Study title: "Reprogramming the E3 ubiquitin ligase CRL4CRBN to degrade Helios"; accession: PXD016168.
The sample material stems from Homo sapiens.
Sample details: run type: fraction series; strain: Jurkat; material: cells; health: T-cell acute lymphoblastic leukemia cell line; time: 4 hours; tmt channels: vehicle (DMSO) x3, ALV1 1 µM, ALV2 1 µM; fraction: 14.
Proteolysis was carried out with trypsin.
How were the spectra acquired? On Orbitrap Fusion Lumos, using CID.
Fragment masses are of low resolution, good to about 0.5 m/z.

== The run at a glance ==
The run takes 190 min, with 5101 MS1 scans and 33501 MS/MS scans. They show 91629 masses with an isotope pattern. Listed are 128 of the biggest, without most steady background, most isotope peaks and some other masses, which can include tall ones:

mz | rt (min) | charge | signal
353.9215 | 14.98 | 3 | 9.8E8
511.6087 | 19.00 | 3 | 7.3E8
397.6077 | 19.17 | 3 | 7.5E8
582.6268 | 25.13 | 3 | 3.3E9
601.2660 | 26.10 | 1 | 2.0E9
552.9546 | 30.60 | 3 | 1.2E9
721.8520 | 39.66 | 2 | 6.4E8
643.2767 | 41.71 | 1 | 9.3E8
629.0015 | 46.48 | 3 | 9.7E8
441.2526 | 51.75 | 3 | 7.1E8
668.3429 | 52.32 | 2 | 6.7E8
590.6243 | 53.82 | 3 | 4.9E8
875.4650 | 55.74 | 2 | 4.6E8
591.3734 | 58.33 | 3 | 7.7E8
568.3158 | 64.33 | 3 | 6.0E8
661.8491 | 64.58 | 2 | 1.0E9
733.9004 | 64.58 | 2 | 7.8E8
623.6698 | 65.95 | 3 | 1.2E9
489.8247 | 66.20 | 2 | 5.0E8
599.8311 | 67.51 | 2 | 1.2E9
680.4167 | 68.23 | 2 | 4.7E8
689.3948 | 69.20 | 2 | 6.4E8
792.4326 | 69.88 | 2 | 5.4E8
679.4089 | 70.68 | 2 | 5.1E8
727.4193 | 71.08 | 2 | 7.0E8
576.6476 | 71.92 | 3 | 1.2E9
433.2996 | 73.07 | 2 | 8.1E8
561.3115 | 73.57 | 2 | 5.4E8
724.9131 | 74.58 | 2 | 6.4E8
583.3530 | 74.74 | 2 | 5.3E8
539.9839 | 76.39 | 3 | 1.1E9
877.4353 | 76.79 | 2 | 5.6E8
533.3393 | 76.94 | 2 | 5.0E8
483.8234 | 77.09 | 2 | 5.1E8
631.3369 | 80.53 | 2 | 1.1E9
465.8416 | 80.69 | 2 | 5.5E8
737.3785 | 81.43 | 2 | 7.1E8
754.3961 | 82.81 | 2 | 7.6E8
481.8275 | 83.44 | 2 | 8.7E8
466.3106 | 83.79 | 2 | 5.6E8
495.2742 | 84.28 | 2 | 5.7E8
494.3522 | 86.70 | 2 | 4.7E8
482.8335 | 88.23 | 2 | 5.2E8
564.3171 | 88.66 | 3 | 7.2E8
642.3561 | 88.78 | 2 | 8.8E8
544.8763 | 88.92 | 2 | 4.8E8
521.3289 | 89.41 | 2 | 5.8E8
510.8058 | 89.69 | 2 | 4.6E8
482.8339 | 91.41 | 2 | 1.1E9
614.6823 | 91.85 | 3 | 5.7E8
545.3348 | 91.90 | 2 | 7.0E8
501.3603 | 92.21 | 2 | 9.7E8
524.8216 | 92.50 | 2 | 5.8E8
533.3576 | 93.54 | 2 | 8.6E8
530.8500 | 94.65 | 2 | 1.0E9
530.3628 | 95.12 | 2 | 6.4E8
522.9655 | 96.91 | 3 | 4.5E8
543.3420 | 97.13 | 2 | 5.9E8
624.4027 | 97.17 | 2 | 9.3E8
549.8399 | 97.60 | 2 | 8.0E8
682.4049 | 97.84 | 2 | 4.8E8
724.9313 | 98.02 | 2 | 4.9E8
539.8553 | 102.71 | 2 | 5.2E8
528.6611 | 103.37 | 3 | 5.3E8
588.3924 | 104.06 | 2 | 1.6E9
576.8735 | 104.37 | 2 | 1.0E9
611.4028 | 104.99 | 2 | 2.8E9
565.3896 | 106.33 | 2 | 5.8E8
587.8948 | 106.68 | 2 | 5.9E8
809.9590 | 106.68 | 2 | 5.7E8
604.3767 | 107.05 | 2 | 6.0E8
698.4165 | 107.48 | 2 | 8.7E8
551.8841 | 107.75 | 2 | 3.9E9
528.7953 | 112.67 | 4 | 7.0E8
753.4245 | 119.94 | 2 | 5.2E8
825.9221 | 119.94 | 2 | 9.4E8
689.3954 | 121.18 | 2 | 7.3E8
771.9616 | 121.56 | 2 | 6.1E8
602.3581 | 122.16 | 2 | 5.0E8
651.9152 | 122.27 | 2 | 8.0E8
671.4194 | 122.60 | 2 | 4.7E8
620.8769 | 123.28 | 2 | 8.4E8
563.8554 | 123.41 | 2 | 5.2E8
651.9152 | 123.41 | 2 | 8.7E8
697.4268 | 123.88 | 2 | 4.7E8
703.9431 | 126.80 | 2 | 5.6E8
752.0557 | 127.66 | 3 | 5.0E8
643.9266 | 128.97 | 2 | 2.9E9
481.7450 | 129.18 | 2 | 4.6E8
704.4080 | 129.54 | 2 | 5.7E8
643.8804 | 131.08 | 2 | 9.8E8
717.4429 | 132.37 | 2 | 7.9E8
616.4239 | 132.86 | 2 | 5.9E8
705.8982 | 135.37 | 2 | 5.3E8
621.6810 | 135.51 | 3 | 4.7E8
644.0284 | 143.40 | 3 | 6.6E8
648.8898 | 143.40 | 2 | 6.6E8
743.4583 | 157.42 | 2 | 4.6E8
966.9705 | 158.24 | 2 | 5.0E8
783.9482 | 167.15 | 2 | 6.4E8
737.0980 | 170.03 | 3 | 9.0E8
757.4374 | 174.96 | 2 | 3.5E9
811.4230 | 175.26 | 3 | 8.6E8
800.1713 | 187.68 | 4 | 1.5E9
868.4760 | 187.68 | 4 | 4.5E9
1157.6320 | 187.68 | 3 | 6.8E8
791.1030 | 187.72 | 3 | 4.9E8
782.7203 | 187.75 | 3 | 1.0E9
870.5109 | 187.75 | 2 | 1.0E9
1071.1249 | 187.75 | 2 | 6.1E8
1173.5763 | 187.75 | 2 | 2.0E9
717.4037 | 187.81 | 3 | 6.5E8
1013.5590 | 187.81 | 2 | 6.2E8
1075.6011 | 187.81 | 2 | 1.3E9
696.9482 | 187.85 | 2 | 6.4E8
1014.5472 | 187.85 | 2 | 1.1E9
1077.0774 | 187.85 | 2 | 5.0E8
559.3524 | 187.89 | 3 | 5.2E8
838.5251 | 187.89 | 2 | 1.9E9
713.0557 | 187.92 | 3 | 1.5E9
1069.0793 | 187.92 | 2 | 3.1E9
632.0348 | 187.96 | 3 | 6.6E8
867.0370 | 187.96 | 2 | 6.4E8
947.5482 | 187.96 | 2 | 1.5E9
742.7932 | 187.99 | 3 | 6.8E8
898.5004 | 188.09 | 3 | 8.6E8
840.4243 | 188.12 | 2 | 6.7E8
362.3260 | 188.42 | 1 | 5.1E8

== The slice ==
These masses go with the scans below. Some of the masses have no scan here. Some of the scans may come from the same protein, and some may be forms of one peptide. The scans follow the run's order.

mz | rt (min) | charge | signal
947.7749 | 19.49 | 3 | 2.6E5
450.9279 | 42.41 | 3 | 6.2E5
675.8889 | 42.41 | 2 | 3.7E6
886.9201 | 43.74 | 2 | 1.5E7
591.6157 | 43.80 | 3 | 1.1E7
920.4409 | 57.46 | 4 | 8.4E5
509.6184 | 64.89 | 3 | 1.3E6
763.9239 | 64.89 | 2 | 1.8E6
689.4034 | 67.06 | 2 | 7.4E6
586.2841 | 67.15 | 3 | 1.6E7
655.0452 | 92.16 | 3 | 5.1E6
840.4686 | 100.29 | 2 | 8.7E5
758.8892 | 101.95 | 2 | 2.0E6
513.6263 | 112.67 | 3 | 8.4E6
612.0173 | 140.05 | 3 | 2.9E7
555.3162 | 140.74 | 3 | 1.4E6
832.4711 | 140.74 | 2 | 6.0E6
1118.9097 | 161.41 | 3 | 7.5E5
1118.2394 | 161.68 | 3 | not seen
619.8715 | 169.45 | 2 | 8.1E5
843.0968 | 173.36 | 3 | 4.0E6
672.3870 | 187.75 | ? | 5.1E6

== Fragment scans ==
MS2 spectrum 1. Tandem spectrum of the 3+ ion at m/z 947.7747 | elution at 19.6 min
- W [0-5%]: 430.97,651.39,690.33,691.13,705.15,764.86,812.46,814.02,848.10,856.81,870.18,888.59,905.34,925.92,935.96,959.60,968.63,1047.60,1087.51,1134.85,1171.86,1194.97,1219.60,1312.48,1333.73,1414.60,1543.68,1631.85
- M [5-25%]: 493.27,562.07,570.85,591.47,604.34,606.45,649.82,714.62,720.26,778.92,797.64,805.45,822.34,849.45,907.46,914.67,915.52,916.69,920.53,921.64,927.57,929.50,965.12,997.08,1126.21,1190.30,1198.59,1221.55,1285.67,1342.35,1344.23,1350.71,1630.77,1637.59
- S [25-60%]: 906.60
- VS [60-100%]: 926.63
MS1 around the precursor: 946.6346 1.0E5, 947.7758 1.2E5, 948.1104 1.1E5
Interpreted peaks: y3 +QSK(+229.16) (591.47) | y5 +EE (849.45) | y8 +SM(+15.99)D (1198.59) | y9 +S (1285.67) | y10 +E (1414.60) | y11 +E (1543.68) | y12 +S (1630.77) | y15²⁺ +PHA (968.63) | y20²⁺ (1219.60) | b4 (604.34) | b6 +SN (805.45) | b7 +T (906.60) | b9²⁺ +PH (570.85) | b10²⁺ +A (606.45) | b11²⁺ +S (649.82) | b12²⁺ +E (714.62) | b13²⁺ +E (778.92) | b17²⁺ (997.08) | b19²⁺ +EE (1126.21) | b20²⁺ +Q (1190.30) | b7-H2O (888.59) | b7+i (907.46) | y12+i (1631.85)
Likeliest peptide: (+229.16)-SSSLSNTPHASEESSM(+15.99)DEEQSK(+229.16)
Estimated confidence: 99%
From: Protein phosphatase Slingshot homolog 2 (SSH2, Q76I76)

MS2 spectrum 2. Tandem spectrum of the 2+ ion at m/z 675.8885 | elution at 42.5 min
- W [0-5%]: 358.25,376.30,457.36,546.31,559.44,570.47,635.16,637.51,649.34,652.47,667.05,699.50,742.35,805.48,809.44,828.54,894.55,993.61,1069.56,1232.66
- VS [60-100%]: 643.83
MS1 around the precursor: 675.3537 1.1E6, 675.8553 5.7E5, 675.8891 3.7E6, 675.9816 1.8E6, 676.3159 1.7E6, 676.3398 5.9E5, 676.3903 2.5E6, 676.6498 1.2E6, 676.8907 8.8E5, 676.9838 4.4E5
Interpreted peaks: y1 +K(+229.16) (376.30) | b2 +(+229.16)-QV (457.36) | b3 +L (570.47) | b4 +E (699.50) | b5 +E (828.54) | precursor-H2O²⁺ (667.05)
Likeliest peptide: (+229.16)-QVLEEM(+15.99)K(+229.16)
Estimated confidence: 90%
From: DNA replication complex GINS protein PSF1 (GINS1, Q14691)

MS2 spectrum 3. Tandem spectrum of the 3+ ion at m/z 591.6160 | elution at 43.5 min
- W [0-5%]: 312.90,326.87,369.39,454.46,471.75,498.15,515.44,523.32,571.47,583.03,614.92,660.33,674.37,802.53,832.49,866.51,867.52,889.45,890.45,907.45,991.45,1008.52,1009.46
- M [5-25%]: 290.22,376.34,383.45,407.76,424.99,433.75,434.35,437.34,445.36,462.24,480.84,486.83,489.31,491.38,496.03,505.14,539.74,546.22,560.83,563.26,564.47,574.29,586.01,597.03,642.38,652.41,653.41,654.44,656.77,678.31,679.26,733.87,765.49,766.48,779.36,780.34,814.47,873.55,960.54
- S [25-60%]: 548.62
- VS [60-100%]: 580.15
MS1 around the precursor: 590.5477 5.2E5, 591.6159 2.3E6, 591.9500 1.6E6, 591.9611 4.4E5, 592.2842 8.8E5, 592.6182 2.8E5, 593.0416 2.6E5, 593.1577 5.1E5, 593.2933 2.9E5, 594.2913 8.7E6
Interpreted peaks: y2 +DR (290.22) | y4 +GD (462.24) | y5 +T (563.26) | y6 +D (678.31) | y7 +T (779.36) | y8 +Q (907.45) | y9 +T (1008.52) | b3 +(+229.16)-QM(+15.99)F (652.41) | b4 +L (765.49) | b4²⁺ (383.45) | b5 +T (866.51) | b5²⁺ (433.75) | b7²⁺ +QT (548.62) | b9²⁺ +DT (656.77) | y5-NH3 (546.22) | y6-H2O (660.33) | y8-H2O²⁺ (445.36) | y9-NH3 (991.45) | y9²⁺ or b2 (505.14) | precursor-H2O³⁺ (586.01) | y6+i (679.26)
Likeliest peptide: (+229.16)-QM(+15.99)FLTQTDTGDDR
Estimated confidence: 99%
From: DNA-dependent protein kinase catalytic subunit (PRKDC, P78527)

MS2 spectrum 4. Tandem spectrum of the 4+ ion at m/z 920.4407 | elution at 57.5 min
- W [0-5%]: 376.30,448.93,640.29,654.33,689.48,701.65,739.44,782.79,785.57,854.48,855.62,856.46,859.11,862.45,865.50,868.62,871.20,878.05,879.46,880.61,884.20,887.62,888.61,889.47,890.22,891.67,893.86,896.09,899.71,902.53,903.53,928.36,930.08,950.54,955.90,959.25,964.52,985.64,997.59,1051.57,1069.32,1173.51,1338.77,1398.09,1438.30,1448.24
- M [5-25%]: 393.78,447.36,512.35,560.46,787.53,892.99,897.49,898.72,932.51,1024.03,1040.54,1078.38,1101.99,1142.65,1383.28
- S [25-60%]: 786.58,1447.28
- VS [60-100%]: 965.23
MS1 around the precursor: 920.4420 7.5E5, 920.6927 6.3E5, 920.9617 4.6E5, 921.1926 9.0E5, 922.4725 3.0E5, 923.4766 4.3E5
Interpreted peaks: y1 +K(+229.16) (376.30) | y2 +A (447.36) | y3 +L (560.46) | y4 +E (689.48) | y5 +P (786.58) | y5²⁺ (393.78) | b16²⁺ (1173.51) | b20²⁺ (1383.28) | b21²⁺ +Q (1447.28) | b23³⁺ +PE (1040.54) | b25³⁺ +LA (1101.99) | y6-NH3 (897.49) | b3-H3PO4 (512.35) | b21-H3PO4²⁺ (1398.09) | b21³⁺ or b22-H3PO4³⁺ (965.23) | b24³⁺ or y24-H2O³⁺ (1078.38) | y5+i (787.53)
Likeliest peptide: (+229.16)-AQT(+79.97)PENK(+229.16)PGHMEQDEDSC(+57.02)TAQPELAK(+229.16)
Estimated confidence: 95%
From: Protein phosphatase Slingshot homolog 2 (SSH2, Q76I76)

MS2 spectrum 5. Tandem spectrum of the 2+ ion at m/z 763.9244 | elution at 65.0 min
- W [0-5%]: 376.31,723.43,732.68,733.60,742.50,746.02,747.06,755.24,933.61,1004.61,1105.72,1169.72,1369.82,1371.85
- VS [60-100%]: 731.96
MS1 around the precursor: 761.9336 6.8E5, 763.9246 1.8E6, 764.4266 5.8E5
Interpreted peaks: y1 +K(+229.16) (376.31) | y8 (1169.72) | b6 (933.61) | b7 +A (1004.61) | precursor-H2O²⁺ (755.24)
Likeliest peptide: (+229.16)-QNNFSLAM(+15.99)K(+229.16)
Estimated confidence: 90%
From: DNA-dependent protein kinase catalytic subunit (PRKDC, P78527)

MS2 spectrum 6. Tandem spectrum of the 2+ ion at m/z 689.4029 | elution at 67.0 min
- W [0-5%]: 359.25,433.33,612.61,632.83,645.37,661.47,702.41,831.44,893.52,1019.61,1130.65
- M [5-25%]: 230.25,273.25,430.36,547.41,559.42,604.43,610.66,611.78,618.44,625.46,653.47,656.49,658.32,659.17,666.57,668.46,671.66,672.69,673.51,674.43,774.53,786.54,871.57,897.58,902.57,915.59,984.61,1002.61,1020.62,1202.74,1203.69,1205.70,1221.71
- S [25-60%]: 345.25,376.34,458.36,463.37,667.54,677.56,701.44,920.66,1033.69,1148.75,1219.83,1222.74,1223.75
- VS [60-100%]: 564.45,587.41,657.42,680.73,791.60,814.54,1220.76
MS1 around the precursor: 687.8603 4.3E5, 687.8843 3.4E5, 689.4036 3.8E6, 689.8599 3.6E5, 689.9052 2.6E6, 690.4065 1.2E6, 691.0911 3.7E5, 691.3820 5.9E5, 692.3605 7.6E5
Interpreted peaks: y1 +K(+229.16) (376.34) | y2 +S (463.37) | y3 +T (564.45) | y4 +I (677.56) | y5 +N (791.60) | y6 +E (920.66) | y7 +L (1033.69) | b1 +(+229.16)-D (345.25) | b2 +L (458.36) | b3 +E (587.41) | b4 +N (701.44) | b5 +I (814.54) | b6 +T (915.59) | b7 +S (1002.61) | y1-NH3 (359.25) | y3-NH3 (547.41) | y5-NH3 (774.53) | y6-H2O (902.57) | b6-H2O (897.58) | b7-H2O (984.61) | a2 (430.36) | a3 (559.42) | a5 (786.54) | precursor-H2O²⁺ (680.73) | b4+i (702.41)
Likeliest peptide: (+229.16)-DLENITSK(+229.16)
Estimated confidence: 99%
From: Protein phosphatase Slingshot homolog 2 (SSH2, Q76I76)

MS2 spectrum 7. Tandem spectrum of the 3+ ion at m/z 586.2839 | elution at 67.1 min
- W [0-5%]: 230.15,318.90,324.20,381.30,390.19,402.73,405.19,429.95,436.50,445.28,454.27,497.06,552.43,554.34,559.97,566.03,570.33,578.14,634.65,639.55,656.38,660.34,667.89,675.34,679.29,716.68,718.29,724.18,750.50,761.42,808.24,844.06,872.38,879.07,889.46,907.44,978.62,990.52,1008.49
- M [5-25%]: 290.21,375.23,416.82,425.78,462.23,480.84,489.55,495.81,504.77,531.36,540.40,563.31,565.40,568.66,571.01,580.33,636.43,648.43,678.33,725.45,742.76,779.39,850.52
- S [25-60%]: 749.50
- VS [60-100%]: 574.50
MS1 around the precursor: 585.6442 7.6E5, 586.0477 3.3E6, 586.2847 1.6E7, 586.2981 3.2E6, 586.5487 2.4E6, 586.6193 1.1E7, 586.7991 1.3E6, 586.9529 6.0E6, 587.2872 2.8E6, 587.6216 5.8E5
Against scan 3, the neutral mass is about 16.00 Da lighter. The peaks in common include scan 3's y2, y4, y5, y6, y7, y8 and y9. Shifted by that mass, divided by the ion's charge: that scan's b3 to 636.43, b4 to 749.50, b5 to 850.52, b5²⁺ to 425.78, b7²⁺ to 540.40.
Interpreted peaks: y2 +DR (290.21) | y4 +GD (462.23) | y5 +T (563.31) | y6 +D (678.33) | y7 +T (779.39) | y7²⁺ (390.19) | y8 +Q (907.44) | y8²⁺ (454.27) | y9 +T (1008.49) | y9²⁺ (504.77) | b3 +(+229.16)-QMF (636.43) | b4 +L (749.50) | b5 +T (850.52) | b5²⁺ (425.78) | b6 +Q (978.62) | b7²⁺ +T (540.40) | b9²⁺ +DT (648.43) | y6-H2O (660.34) | y8-H2O (889.46) | y9-H2O (990.52) | y9-H2O²⁺ (495.81) | b6-H2O²⁺ (480.84) | b7-H2O²⁺ (531.36) | b10-H2O²⁺ (667.89) | b11-H2O²⁺ (725.45) | y6+i (679.29) | b4+i (750.50)
Likeliest peptide: (+229.16)-QMFLTQTDTGDDR
Estimated confidence: 99%
From: DNA-dependent protein kinase catalytic subunit (PRKDC, P78527)

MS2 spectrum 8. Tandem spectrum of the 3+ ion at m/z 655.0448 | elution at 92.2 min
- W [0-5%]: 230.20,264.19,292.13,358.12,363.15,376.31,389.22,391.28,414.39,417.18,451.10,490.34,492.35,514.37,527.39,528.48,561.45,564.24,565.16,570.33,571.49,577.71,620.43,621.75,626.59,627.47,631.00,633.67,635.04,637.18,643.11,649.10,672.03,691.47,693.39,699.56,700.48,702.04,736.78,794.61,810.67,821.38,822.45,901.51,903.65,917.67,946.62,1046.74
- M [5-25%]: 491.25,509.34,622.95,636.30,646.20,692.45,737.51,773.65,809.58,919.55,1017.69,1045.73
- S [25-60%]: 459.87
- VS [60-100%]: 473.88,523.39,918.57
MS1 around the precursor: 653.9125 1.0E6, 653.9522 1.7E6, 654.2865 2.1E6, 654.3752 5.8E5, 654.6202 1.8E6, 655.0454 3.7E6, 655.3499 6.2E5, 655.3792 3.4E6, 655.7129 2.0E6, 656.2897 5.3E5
Interpreted peaks: y1 +K(+229.16) (376.31) | y2 +N (490.34) | y3 +A (561.45) | y4 +M (692.45) | y5 +E (821.38) | y6 +P (918.57) | y6²⁺ (459.87) | y7 +V (1017.69) | y7²⁺ (509.34) | b2 +(+229.16)-AL (414.39) | b3 +I (527.39) | b6 +QPG (809.58) | b7 +H (946.62) | b7²⁺ (473.88) | b8 +V (1045.73) | b8²⁺ (523.39) | b10²⁺ +PE (636.30) | b11²⁺ +M (702.04) | b12²⁺ +A (737.51) | b13²⁺ +N (794.61) | b3+i (528.48) | y4+i (693.39) | b6+i (810.67) | y5+i (822.45) | y6+i (919.55) | b8+i (1046.74)
Likeliest peptide: (+229.16)-ALIQPGHVPEMANK(+229.16)
Estimated confidence: 99%
From: Protein phosphatase Slingshot homolog 2 (SSH2, Q76I76)

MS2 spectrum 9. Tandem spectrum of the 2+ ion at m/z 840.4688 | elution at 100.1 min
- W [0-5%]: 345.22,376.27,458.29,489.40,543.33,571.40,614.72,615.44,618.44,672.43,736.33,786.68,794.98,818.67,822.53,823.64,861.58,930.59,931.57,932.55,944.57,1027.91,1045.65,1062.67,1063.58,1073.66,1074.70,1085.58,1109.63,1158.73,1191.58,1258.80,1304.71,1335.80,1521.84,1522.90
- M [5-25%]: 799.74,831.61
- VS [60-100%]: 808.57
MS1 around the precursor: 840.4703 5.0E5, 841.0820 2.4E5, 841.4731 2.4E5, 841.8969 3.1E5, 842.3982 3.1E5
Interpreted peaks: y1 +K(+229.16) (376.27) | y2 +L (489.40) | y3 +E (618.44) | y7 (1109.63) | b1 +(+229.16)-D (345.22) | b3 +LL (571.40) | b8 (1191.58) | b9 +L (1304.71) | precursor-H2O²⁺ (831.61)
Likeliest peptide: (+229.16)-DLLTM(+15.99)NEELK(+229.16)
Estimated confidence: 90%
From: Transcription initiation factor TFIID subunit 13 (TAF13, Q15543)

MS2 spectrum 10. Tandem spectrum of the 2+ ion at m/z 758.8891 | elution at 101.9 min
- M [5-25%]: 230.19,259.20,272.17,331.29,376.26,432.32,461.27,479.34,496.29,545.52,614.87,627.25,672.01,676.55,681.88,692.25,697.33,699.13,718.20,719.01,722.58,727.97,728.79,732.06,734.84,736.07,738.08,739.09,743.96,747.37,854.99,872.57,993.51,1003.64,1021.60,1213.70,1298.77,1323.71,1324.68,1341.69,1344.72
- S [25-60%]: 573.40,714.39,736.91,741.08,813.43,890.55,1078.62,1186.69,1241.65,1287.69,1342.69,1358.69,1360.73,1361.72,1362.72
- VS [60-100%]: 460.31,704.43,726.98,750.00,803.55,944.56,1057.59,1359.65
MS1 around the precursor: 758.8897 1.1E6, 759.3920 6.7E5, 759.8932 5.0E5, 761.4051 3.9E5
Interpreted peaks: y4 (496.29) | y5 +M (627.25) | y6 +S (714.39) | y7 +V (813.43) | y8 +M (944.56) | y9 +L (1057.59) | y10 +E (1186.69) | b1 +(+229.16)-T (331.29) | b2 +E (460.31) | b3 +L (573.40) | b4 +M (704.43) | b5 +V (803.55) | b6 +S (890.55) | b7 +M (1021.60) | b8 +G (1078.62) | b9 +Y (1241.65) | b10 +T (1342.69) | y2-NH3 (259.20) | y4-NH3 (479.34) | y6-NH3 (697.33) | b6-H2O (872.57) | b7-H2O (1003.64) | b10-H2O (1324.68) | a2 (432.32) | a3 (545.52) | a9 (1213.70) | precursor-H2O²⁺ (750.00) | b2+i (461.27)
Likeliest peptide: (+229.16)-TELMVSMGYTR
Estimated confidence: 99%
From: Serine/threonine-protein kinase MARK2 (MARK2, Q7KZI7)

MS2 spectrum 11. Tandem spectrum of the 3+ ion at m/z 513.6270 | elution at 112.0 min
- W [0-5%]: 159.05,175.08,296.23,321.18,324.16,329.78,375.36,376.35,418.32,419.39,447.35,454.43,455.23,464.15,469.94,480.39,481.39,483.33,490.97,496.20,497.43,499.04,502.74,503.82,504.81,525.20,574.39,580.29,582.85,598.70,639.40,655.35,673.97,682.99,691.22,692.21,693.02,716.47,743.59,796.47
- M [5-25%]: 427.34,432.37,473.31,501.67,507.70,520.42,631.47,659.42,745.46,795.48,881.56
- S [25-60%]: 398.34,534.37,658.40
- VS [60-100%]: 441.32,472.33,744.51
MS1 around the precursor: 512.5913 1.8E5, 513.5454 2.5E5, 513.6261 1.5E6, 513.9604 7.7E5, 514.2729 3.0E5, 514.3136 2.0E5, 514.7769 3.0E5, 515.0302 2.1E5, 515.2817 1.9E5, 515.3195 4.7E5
Interpreted peaks: y3 +LSR (375.36) | y4 +P (472.33) | y5 +W (658.40) | y6 +H (795.48) | y6²⁺ (398.34) | y8²⁺ +GL (483.33) | b5 (631.47) | b6 +L (744.51) | b7 +H (881.56) | b7²⁺ (441.32) | b8²⁺ +W (534.37) | b9²⁺ +P (582.85) | b10²⁺ +L (639.40) | b11²⁺ +S (682.99) | b7-H2O²⁺ (432.37) | b11-H2O²⁺ (673.97) | precursor-H2O³⁺ (507.70) | Imm-W (159.05) | y4+i (473.31) | y5+i (659.42) | b6+i (745.46) | y6+i (796.47)
Likeliest peptide: (+229.16)-LSGSGLHWPLSR
Estimated confidence: 99%
From: Histone deacetylase 7 (HDAC7, Q8WUI4)

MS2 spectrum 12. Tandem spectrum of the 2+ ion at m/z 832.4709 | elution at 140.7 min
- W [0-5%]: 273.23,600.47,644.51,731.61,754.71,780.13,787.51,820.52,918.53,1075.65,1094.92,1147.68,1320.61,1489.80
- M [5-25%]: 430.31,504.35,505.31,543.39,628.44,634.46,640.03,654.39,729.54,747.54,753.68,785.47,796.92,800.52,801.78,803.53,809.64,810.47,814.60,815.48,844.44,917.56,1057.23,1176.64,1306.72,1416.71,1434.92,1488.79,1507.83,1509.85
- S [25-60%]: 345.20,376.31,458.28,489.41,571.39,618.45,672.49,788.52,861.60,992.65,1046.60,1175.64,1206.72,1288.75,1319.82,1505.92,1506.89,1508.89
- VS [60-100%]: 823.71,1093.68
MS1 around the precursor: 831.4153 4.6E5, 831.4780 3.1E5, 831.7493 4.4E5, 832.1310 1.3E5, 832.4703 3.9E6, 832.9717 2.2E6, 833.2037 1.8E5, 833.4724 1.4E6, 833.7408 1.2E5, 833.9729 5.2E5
Relative to scan 9, the neutral mass is about 16.00 Da lighter. Shared peaks include scan 9's b1, b3, y1, y2 and y3. Shifted by that mass: scan 9's b8 to 1175.64, b9 to 1288.75, y7 to 1093.68.
Interpreted peaks: y1 +K(+229.16) (376.31) | y2 +L (489.41) | y3 +E (618.45) | y4 +E (747.54) | y5 +N (861.60) | y6 +M (992.65) | y7 +T (1093.68) | y8 +L (1206.72) | y9 +L (1319.82) | b1 +(+229.16)-D (345.20) | b2 +L (458.28) | b3 +L (571.39) | b4 +T (672.49) | b5 +M (803.53) | b6 +N (917.56) | b7 +E (1046.60) | b8 +E (1175.64) | b9 +L (1288.75) | y3-H2O (600.47) | y4-H2O (729.54) | y5-NH3 (844.44) | y7-H2O (1075.65) | b4-H2O (654.39) | b5-H2O (785.47) | a2 (430.31) | a3 (543.39) | a4 (644.51) | a8 (1147.68) | precursor-H2O²⁺ (823.71) | b6+i (918.53) | b8+i (1176.64)
Likeliest peptide: (+229.16)-DLLTMNEELK(+229.16)
Estimated confidence: 99%
From: Transcription initiation factor TFIID subunit 13 (TAF13, Q15543)

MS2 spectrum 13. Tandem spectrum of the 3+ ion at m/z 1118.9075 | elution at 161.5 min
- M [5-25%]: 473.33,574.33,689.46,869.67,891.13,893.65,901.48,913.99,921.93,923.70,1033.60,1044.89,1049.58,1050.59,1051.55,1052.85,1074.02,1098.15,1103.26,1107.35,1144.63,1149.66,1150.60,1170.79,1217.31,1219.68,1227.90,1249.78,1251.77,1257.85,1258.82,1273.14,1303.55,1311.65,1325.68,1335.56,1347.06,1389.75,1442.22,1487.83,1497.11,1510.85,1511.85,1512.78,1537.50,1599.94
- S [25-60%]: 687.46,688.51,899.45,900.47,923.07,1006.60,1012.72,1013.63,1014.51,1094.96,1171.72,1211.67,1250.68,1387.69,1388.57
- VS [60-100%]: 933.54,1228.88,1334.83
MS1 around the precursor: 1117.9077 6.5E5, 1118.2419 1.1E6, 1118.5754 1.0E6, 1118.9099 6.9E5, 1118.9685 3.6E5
Interpreted peaks: y10 (1049.58) | y12 +TV (1249.78) | y14 +TH (1487.83) | y23²⁺ (1227.90) | b2 +(+229.16)-NE (473.33) | b3 +T (574.33) | b4 +I (687.46) | b6 +PD (899.45) | b7 +I (1012.72) | b14²⁺ (869.67) | b15²⁺ +Q (933.54) | b17²⁺ +TH (1052.85) | b18²⁺ +T (1103.26) | b7+i (1013.63)
Likeliest peptide: (+229.16)-NETIPDIPVSVDN(+0.98)LQTHTVQTASVAEMGR picked at isotope +2
Estimated confidence: 55%
Close rivals: (+229.16)-N(+0.98)ETIPDIPVSVDNLQTHTVQTASVAEMGR picked at isotope +2 (10%); (+229.16)-NETIPDIPVSVDNLQ(+0.98)THTVQTASVAEMGR picked at isotope +2 (10%)
From: Zinc finger protein 507 (ZNF507, Q8TCN5), if the peptide is right

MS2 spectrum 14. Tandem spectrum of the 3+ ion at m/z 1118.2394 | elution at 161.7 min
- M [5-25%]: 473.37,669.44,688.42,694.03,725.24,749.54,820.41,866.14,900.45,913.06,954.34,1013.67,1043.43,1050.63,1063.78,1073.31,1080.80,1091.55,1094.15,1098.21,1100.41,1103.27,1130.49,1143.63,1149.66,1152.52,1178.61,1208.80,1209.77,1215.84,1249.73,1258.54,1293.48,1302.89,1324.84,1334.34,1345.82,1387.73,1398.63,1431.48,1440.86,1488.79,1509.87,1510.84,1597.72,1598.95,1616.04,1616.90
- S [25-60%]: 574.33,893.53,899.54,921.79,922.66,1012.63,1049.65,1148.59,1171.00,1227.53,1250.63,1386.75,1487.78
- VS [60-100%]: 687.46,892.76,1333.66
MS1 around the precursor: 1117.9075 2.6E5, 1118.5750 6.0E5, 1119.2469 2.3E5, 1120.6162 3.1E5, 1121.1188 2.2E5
Interpreted peaks: y7 (749.54) | y8 +A (820.41) | y10 +QT (1049.65) | y11 +V (1148.59) | y12 +T (1249.73) | y13 +H (1386.75) | y13²⁺ (694.03) | y14 +T (1487.78) | y20²⁺ (1073.31) | y22²⁺ +PV (1171.00) | y23²⁺ +I (1227.53) | y25²⁺ +PD (1333.66) | y27²⁺ +TI (1440.86) | b2 +(+229.16)-NE (473.37) | b3 +T (574.33) | b4 +I (687.46) | b6 +PD (899.54) | b7 +I (1012.63) | b9 +PV (1208.80) | b12 +SVD (1509.87) | b18²⁺ (1103.27) | b22²⁺ (1302.89) | b25²⁺ +SVA (1431.48) | y25-H2O²⁺ (1324.84) | b4-H2O (669.44) | b18-H2O²⁺ (1094.15) | b19-H2O²⁺ (1143.63) | b4+i (688.42) | b6+i (900.45) | b7+i (1013.67) | y10+i (1050.63) | y11+i (1149.66) | b9+i (1209.77) | y13+i (1387.73) | y14+i (1488.79)
Likeliest peptide: (+229.16)-NETIPDIPVSVDN(+0.98)LQTHTVQTASVAEMGR
Estimated confidence: 55%
Close rivals: (+229.16)-NETIPDIPVSVDNLQ(+0.98)THTVQTASVAEMGR (30%)
The site of the modification is ambiguous.
From: Zinc finger protein 507 (ZNF507, Q8TCN5)

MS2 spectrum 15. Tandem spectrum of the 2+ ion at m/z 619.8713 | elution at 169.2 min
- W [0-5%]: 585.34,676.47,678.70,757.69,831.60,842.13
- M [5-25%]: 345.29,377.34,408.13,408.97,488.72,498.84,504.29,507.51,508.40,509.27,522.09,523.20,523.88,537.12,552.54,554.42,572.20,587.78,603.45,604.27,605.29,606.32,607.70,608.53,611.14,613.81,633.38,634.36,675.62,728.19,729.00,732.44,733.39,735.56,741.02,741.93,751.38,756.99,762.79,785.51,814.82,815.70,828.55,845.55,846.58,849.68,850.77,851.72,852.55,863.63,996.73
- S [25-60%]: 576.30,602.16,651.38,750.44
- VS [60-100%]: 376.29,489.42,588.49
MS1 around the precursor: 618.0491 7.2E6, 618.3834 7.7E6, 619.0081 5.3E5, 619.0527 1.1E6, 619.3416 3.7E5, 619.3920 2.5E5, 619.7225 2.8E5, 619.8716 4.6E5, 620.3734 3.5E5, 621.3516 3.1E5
Interpreted peaks: y1 +K(+229.16) (376.29) | y2 +L (489.42) | y3 +V (588.49) | y4 +F (735.56) | y5 +N (849.68) | y6 +F (996.73) | y6²⁺ (498.84) | b4 (504.29) | b5 +F (651.38) | b6 +V (750.44) | b7 +L (863.63) | y5-H2O (831.60) | b5-H2O (633.38) | b6-H2O (732.44) | b6-NH3 (733.39) | b7-H2O (845.55) | b7-NH3 (846.58) | precursor-H2O²⁺ (611.14) | y1+i (377.34) | b6+i (751.38)
Likeliest peptide: EIFNFVLK(+229.16)
Estimated confidence: 99%
From: DNA-dependent protein kinase catalytic subunit (PRKDC, P78527)

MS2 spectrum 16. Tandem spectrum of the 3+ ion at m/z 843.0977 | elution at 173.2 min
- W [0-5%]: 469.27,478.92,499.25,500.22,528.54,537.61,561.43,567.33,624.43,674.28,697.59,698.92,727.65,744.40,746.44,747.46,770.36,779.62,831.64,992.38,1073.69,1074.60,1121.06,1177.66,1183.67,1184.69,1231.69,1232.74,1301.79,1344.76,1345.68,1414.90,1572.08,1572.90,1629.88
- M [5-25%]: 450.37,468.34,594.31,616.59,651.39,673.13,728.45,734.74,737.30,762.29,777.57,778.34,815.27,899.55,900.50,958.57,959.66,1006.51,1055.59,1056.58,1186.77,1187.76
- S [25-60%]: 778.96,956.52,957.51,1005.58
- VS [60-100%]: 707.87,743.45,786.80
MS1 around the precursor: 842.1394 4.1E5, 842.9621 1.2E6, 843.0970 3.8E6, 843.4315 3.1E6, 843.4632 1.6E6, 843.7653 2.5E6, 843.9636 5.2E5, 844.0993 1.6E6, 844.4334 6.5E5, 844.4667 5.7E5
Interpreted peaks: y7 (899.55) | y7²⁺ (450.37) | y8 +G (956.52) | y8²⁺ (478.92) | y9 +V (1055.59) | y10 +Q (1183.67) | y13²⁺ +PEL (762.29) | b3 +(+229.16)-LSM (561.43) | b7 (1005.58) | b9 +PE (1231.69) | b10 +L (1344.76) | b10²⁺ (673.13) | b11²⁺ +Q (737.30) | b12²⁺ +V (786.80) | b13²⁺ +G (815.27) | a8 (1074.60) | b5 or b12-H2O²⁺ (777.57) | y7+i (900.50) | y8+i (957.51) | b7+i (1006.51) | y9+i (1056.58) | b10+i (1345.68)
Likeliest peptide: (+229.16)-LSMDTPMPELQVGPQEQELR
Estimated confidence: 90%
From: Histone deacetylase 7 (HDAC7, Q8WUI4)

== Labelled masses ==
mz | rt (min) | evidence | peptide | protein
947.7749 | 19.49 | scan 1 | (+229.16)-SSSLSNTPHASEESSM(+15.99)DEEQSK(+229.16) | SSH2
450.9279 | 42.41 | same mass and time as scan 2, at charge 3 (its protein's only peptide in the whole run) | (+229.16)-QVLEEM(+15.99)K(+229.16) | GINS1 (rests on one peptide)
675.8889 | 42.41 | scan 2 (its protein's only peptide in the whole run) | (+229.16)-QVLEEM(+15.99)K(+229.16) | GINS1 (rests on one peptide)
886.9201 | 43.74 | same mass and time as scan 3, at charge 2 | (+229.16)-QM(+15.99)FLTQTDTGDDR | PRKDC
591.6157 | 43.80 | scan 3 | (+229.16)-QM(+15.99)FLTQTDTGDDR | PRKDC
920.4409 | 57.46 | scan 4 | (+229.16)-AQT(+79.97)PENK(+229.16)PGHMEQDEDSC(+57.02)TAQPELAK(+229.16) | SSH2
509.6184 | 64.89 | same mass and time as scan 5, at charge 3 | (+229.16)-QNNFSLAM(+15.99)K(+229.16) | PRKDC
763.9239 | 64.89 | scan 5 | (+229.16)-QNNFSLAM(+15.99)K(+229.16) | PRKDC
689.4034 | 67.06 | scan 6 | (+229.16)-DLENITSK(+229.16) | SSH2
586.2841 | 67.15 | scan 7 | (+229.16)-QMFLTQTDTGDDR | PRKDC
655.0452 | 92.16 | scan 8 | (+229.16)-ALIQPGHVPEMANK(+229.16) | SSH2
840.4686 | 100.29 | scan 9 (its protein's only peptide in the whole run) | (+229.16)-DLLTM(+15.99)NEELK(+229.16) | TAF13 (rests on one peptide)
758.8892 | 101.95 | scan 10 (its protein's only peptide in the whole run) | (+229.16)-TELMVSMGYTR | MARK2 (rests on one peptide)
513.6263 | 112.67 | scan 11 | (+229.16)-LSGSGLHWPLSR | HDAC7
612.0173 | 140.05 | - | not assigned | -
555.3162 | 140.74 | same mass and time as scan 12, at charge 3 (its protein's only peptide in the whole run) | (+229.16)-DLLTMNEELK(+229.16) | TAF13 (rests on one peptide)
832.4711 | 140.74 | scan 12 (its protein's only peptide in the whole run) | (+229.16)-DLLTMNEELK(+229.16) | TAF13 (rests on one peptide)
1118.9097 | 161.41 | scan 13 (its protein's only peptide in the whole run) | (+229.16)-NETIPDIPVSVDN(+0.98)LQTHTVQTASVAEMGR picked at isotope +2 (uncertain) | ZNF507, if the peptide is right (rests on one peptide)
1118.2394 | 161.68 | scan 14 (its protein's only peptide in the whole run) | (+229.16)-NETIPDIPVSVDN(+0.98)LQTHTVQTASVAEMGR (site uncertain) | ZNF507 (rests on one peptide)
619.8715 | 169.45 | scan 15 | EIFNFVLK(+229.16) | PRKDC
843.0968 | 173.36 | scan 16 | (+229.16)-LSMDTPMPELQVGPQEQELR | HDAC7
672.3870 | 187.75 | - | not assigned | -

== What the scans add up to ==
- Scans 1, 4, 6 and 8: 4 peptides of Protein phosphatase Slingshot homolog 2 (SSH2, Q76I76). These scans cover residues 266-273, 575-588, 706-727 and 793-818 of its 1423 residues.
- Scans 3, 5, 7 and 15: 3 peptides of DNA-dependent protein kinase catalytic subunit (PRKDC, P78527). These scans cover residues 247-254, 394-406 and 3249-3257 of its 4128 residues.
- Scans 11 and 16: 2 peptides of Histone deacetylase 7 (HDAC7, Q8WUI4). These scans cover residues 48-67 and 344-355 of its 952 residues.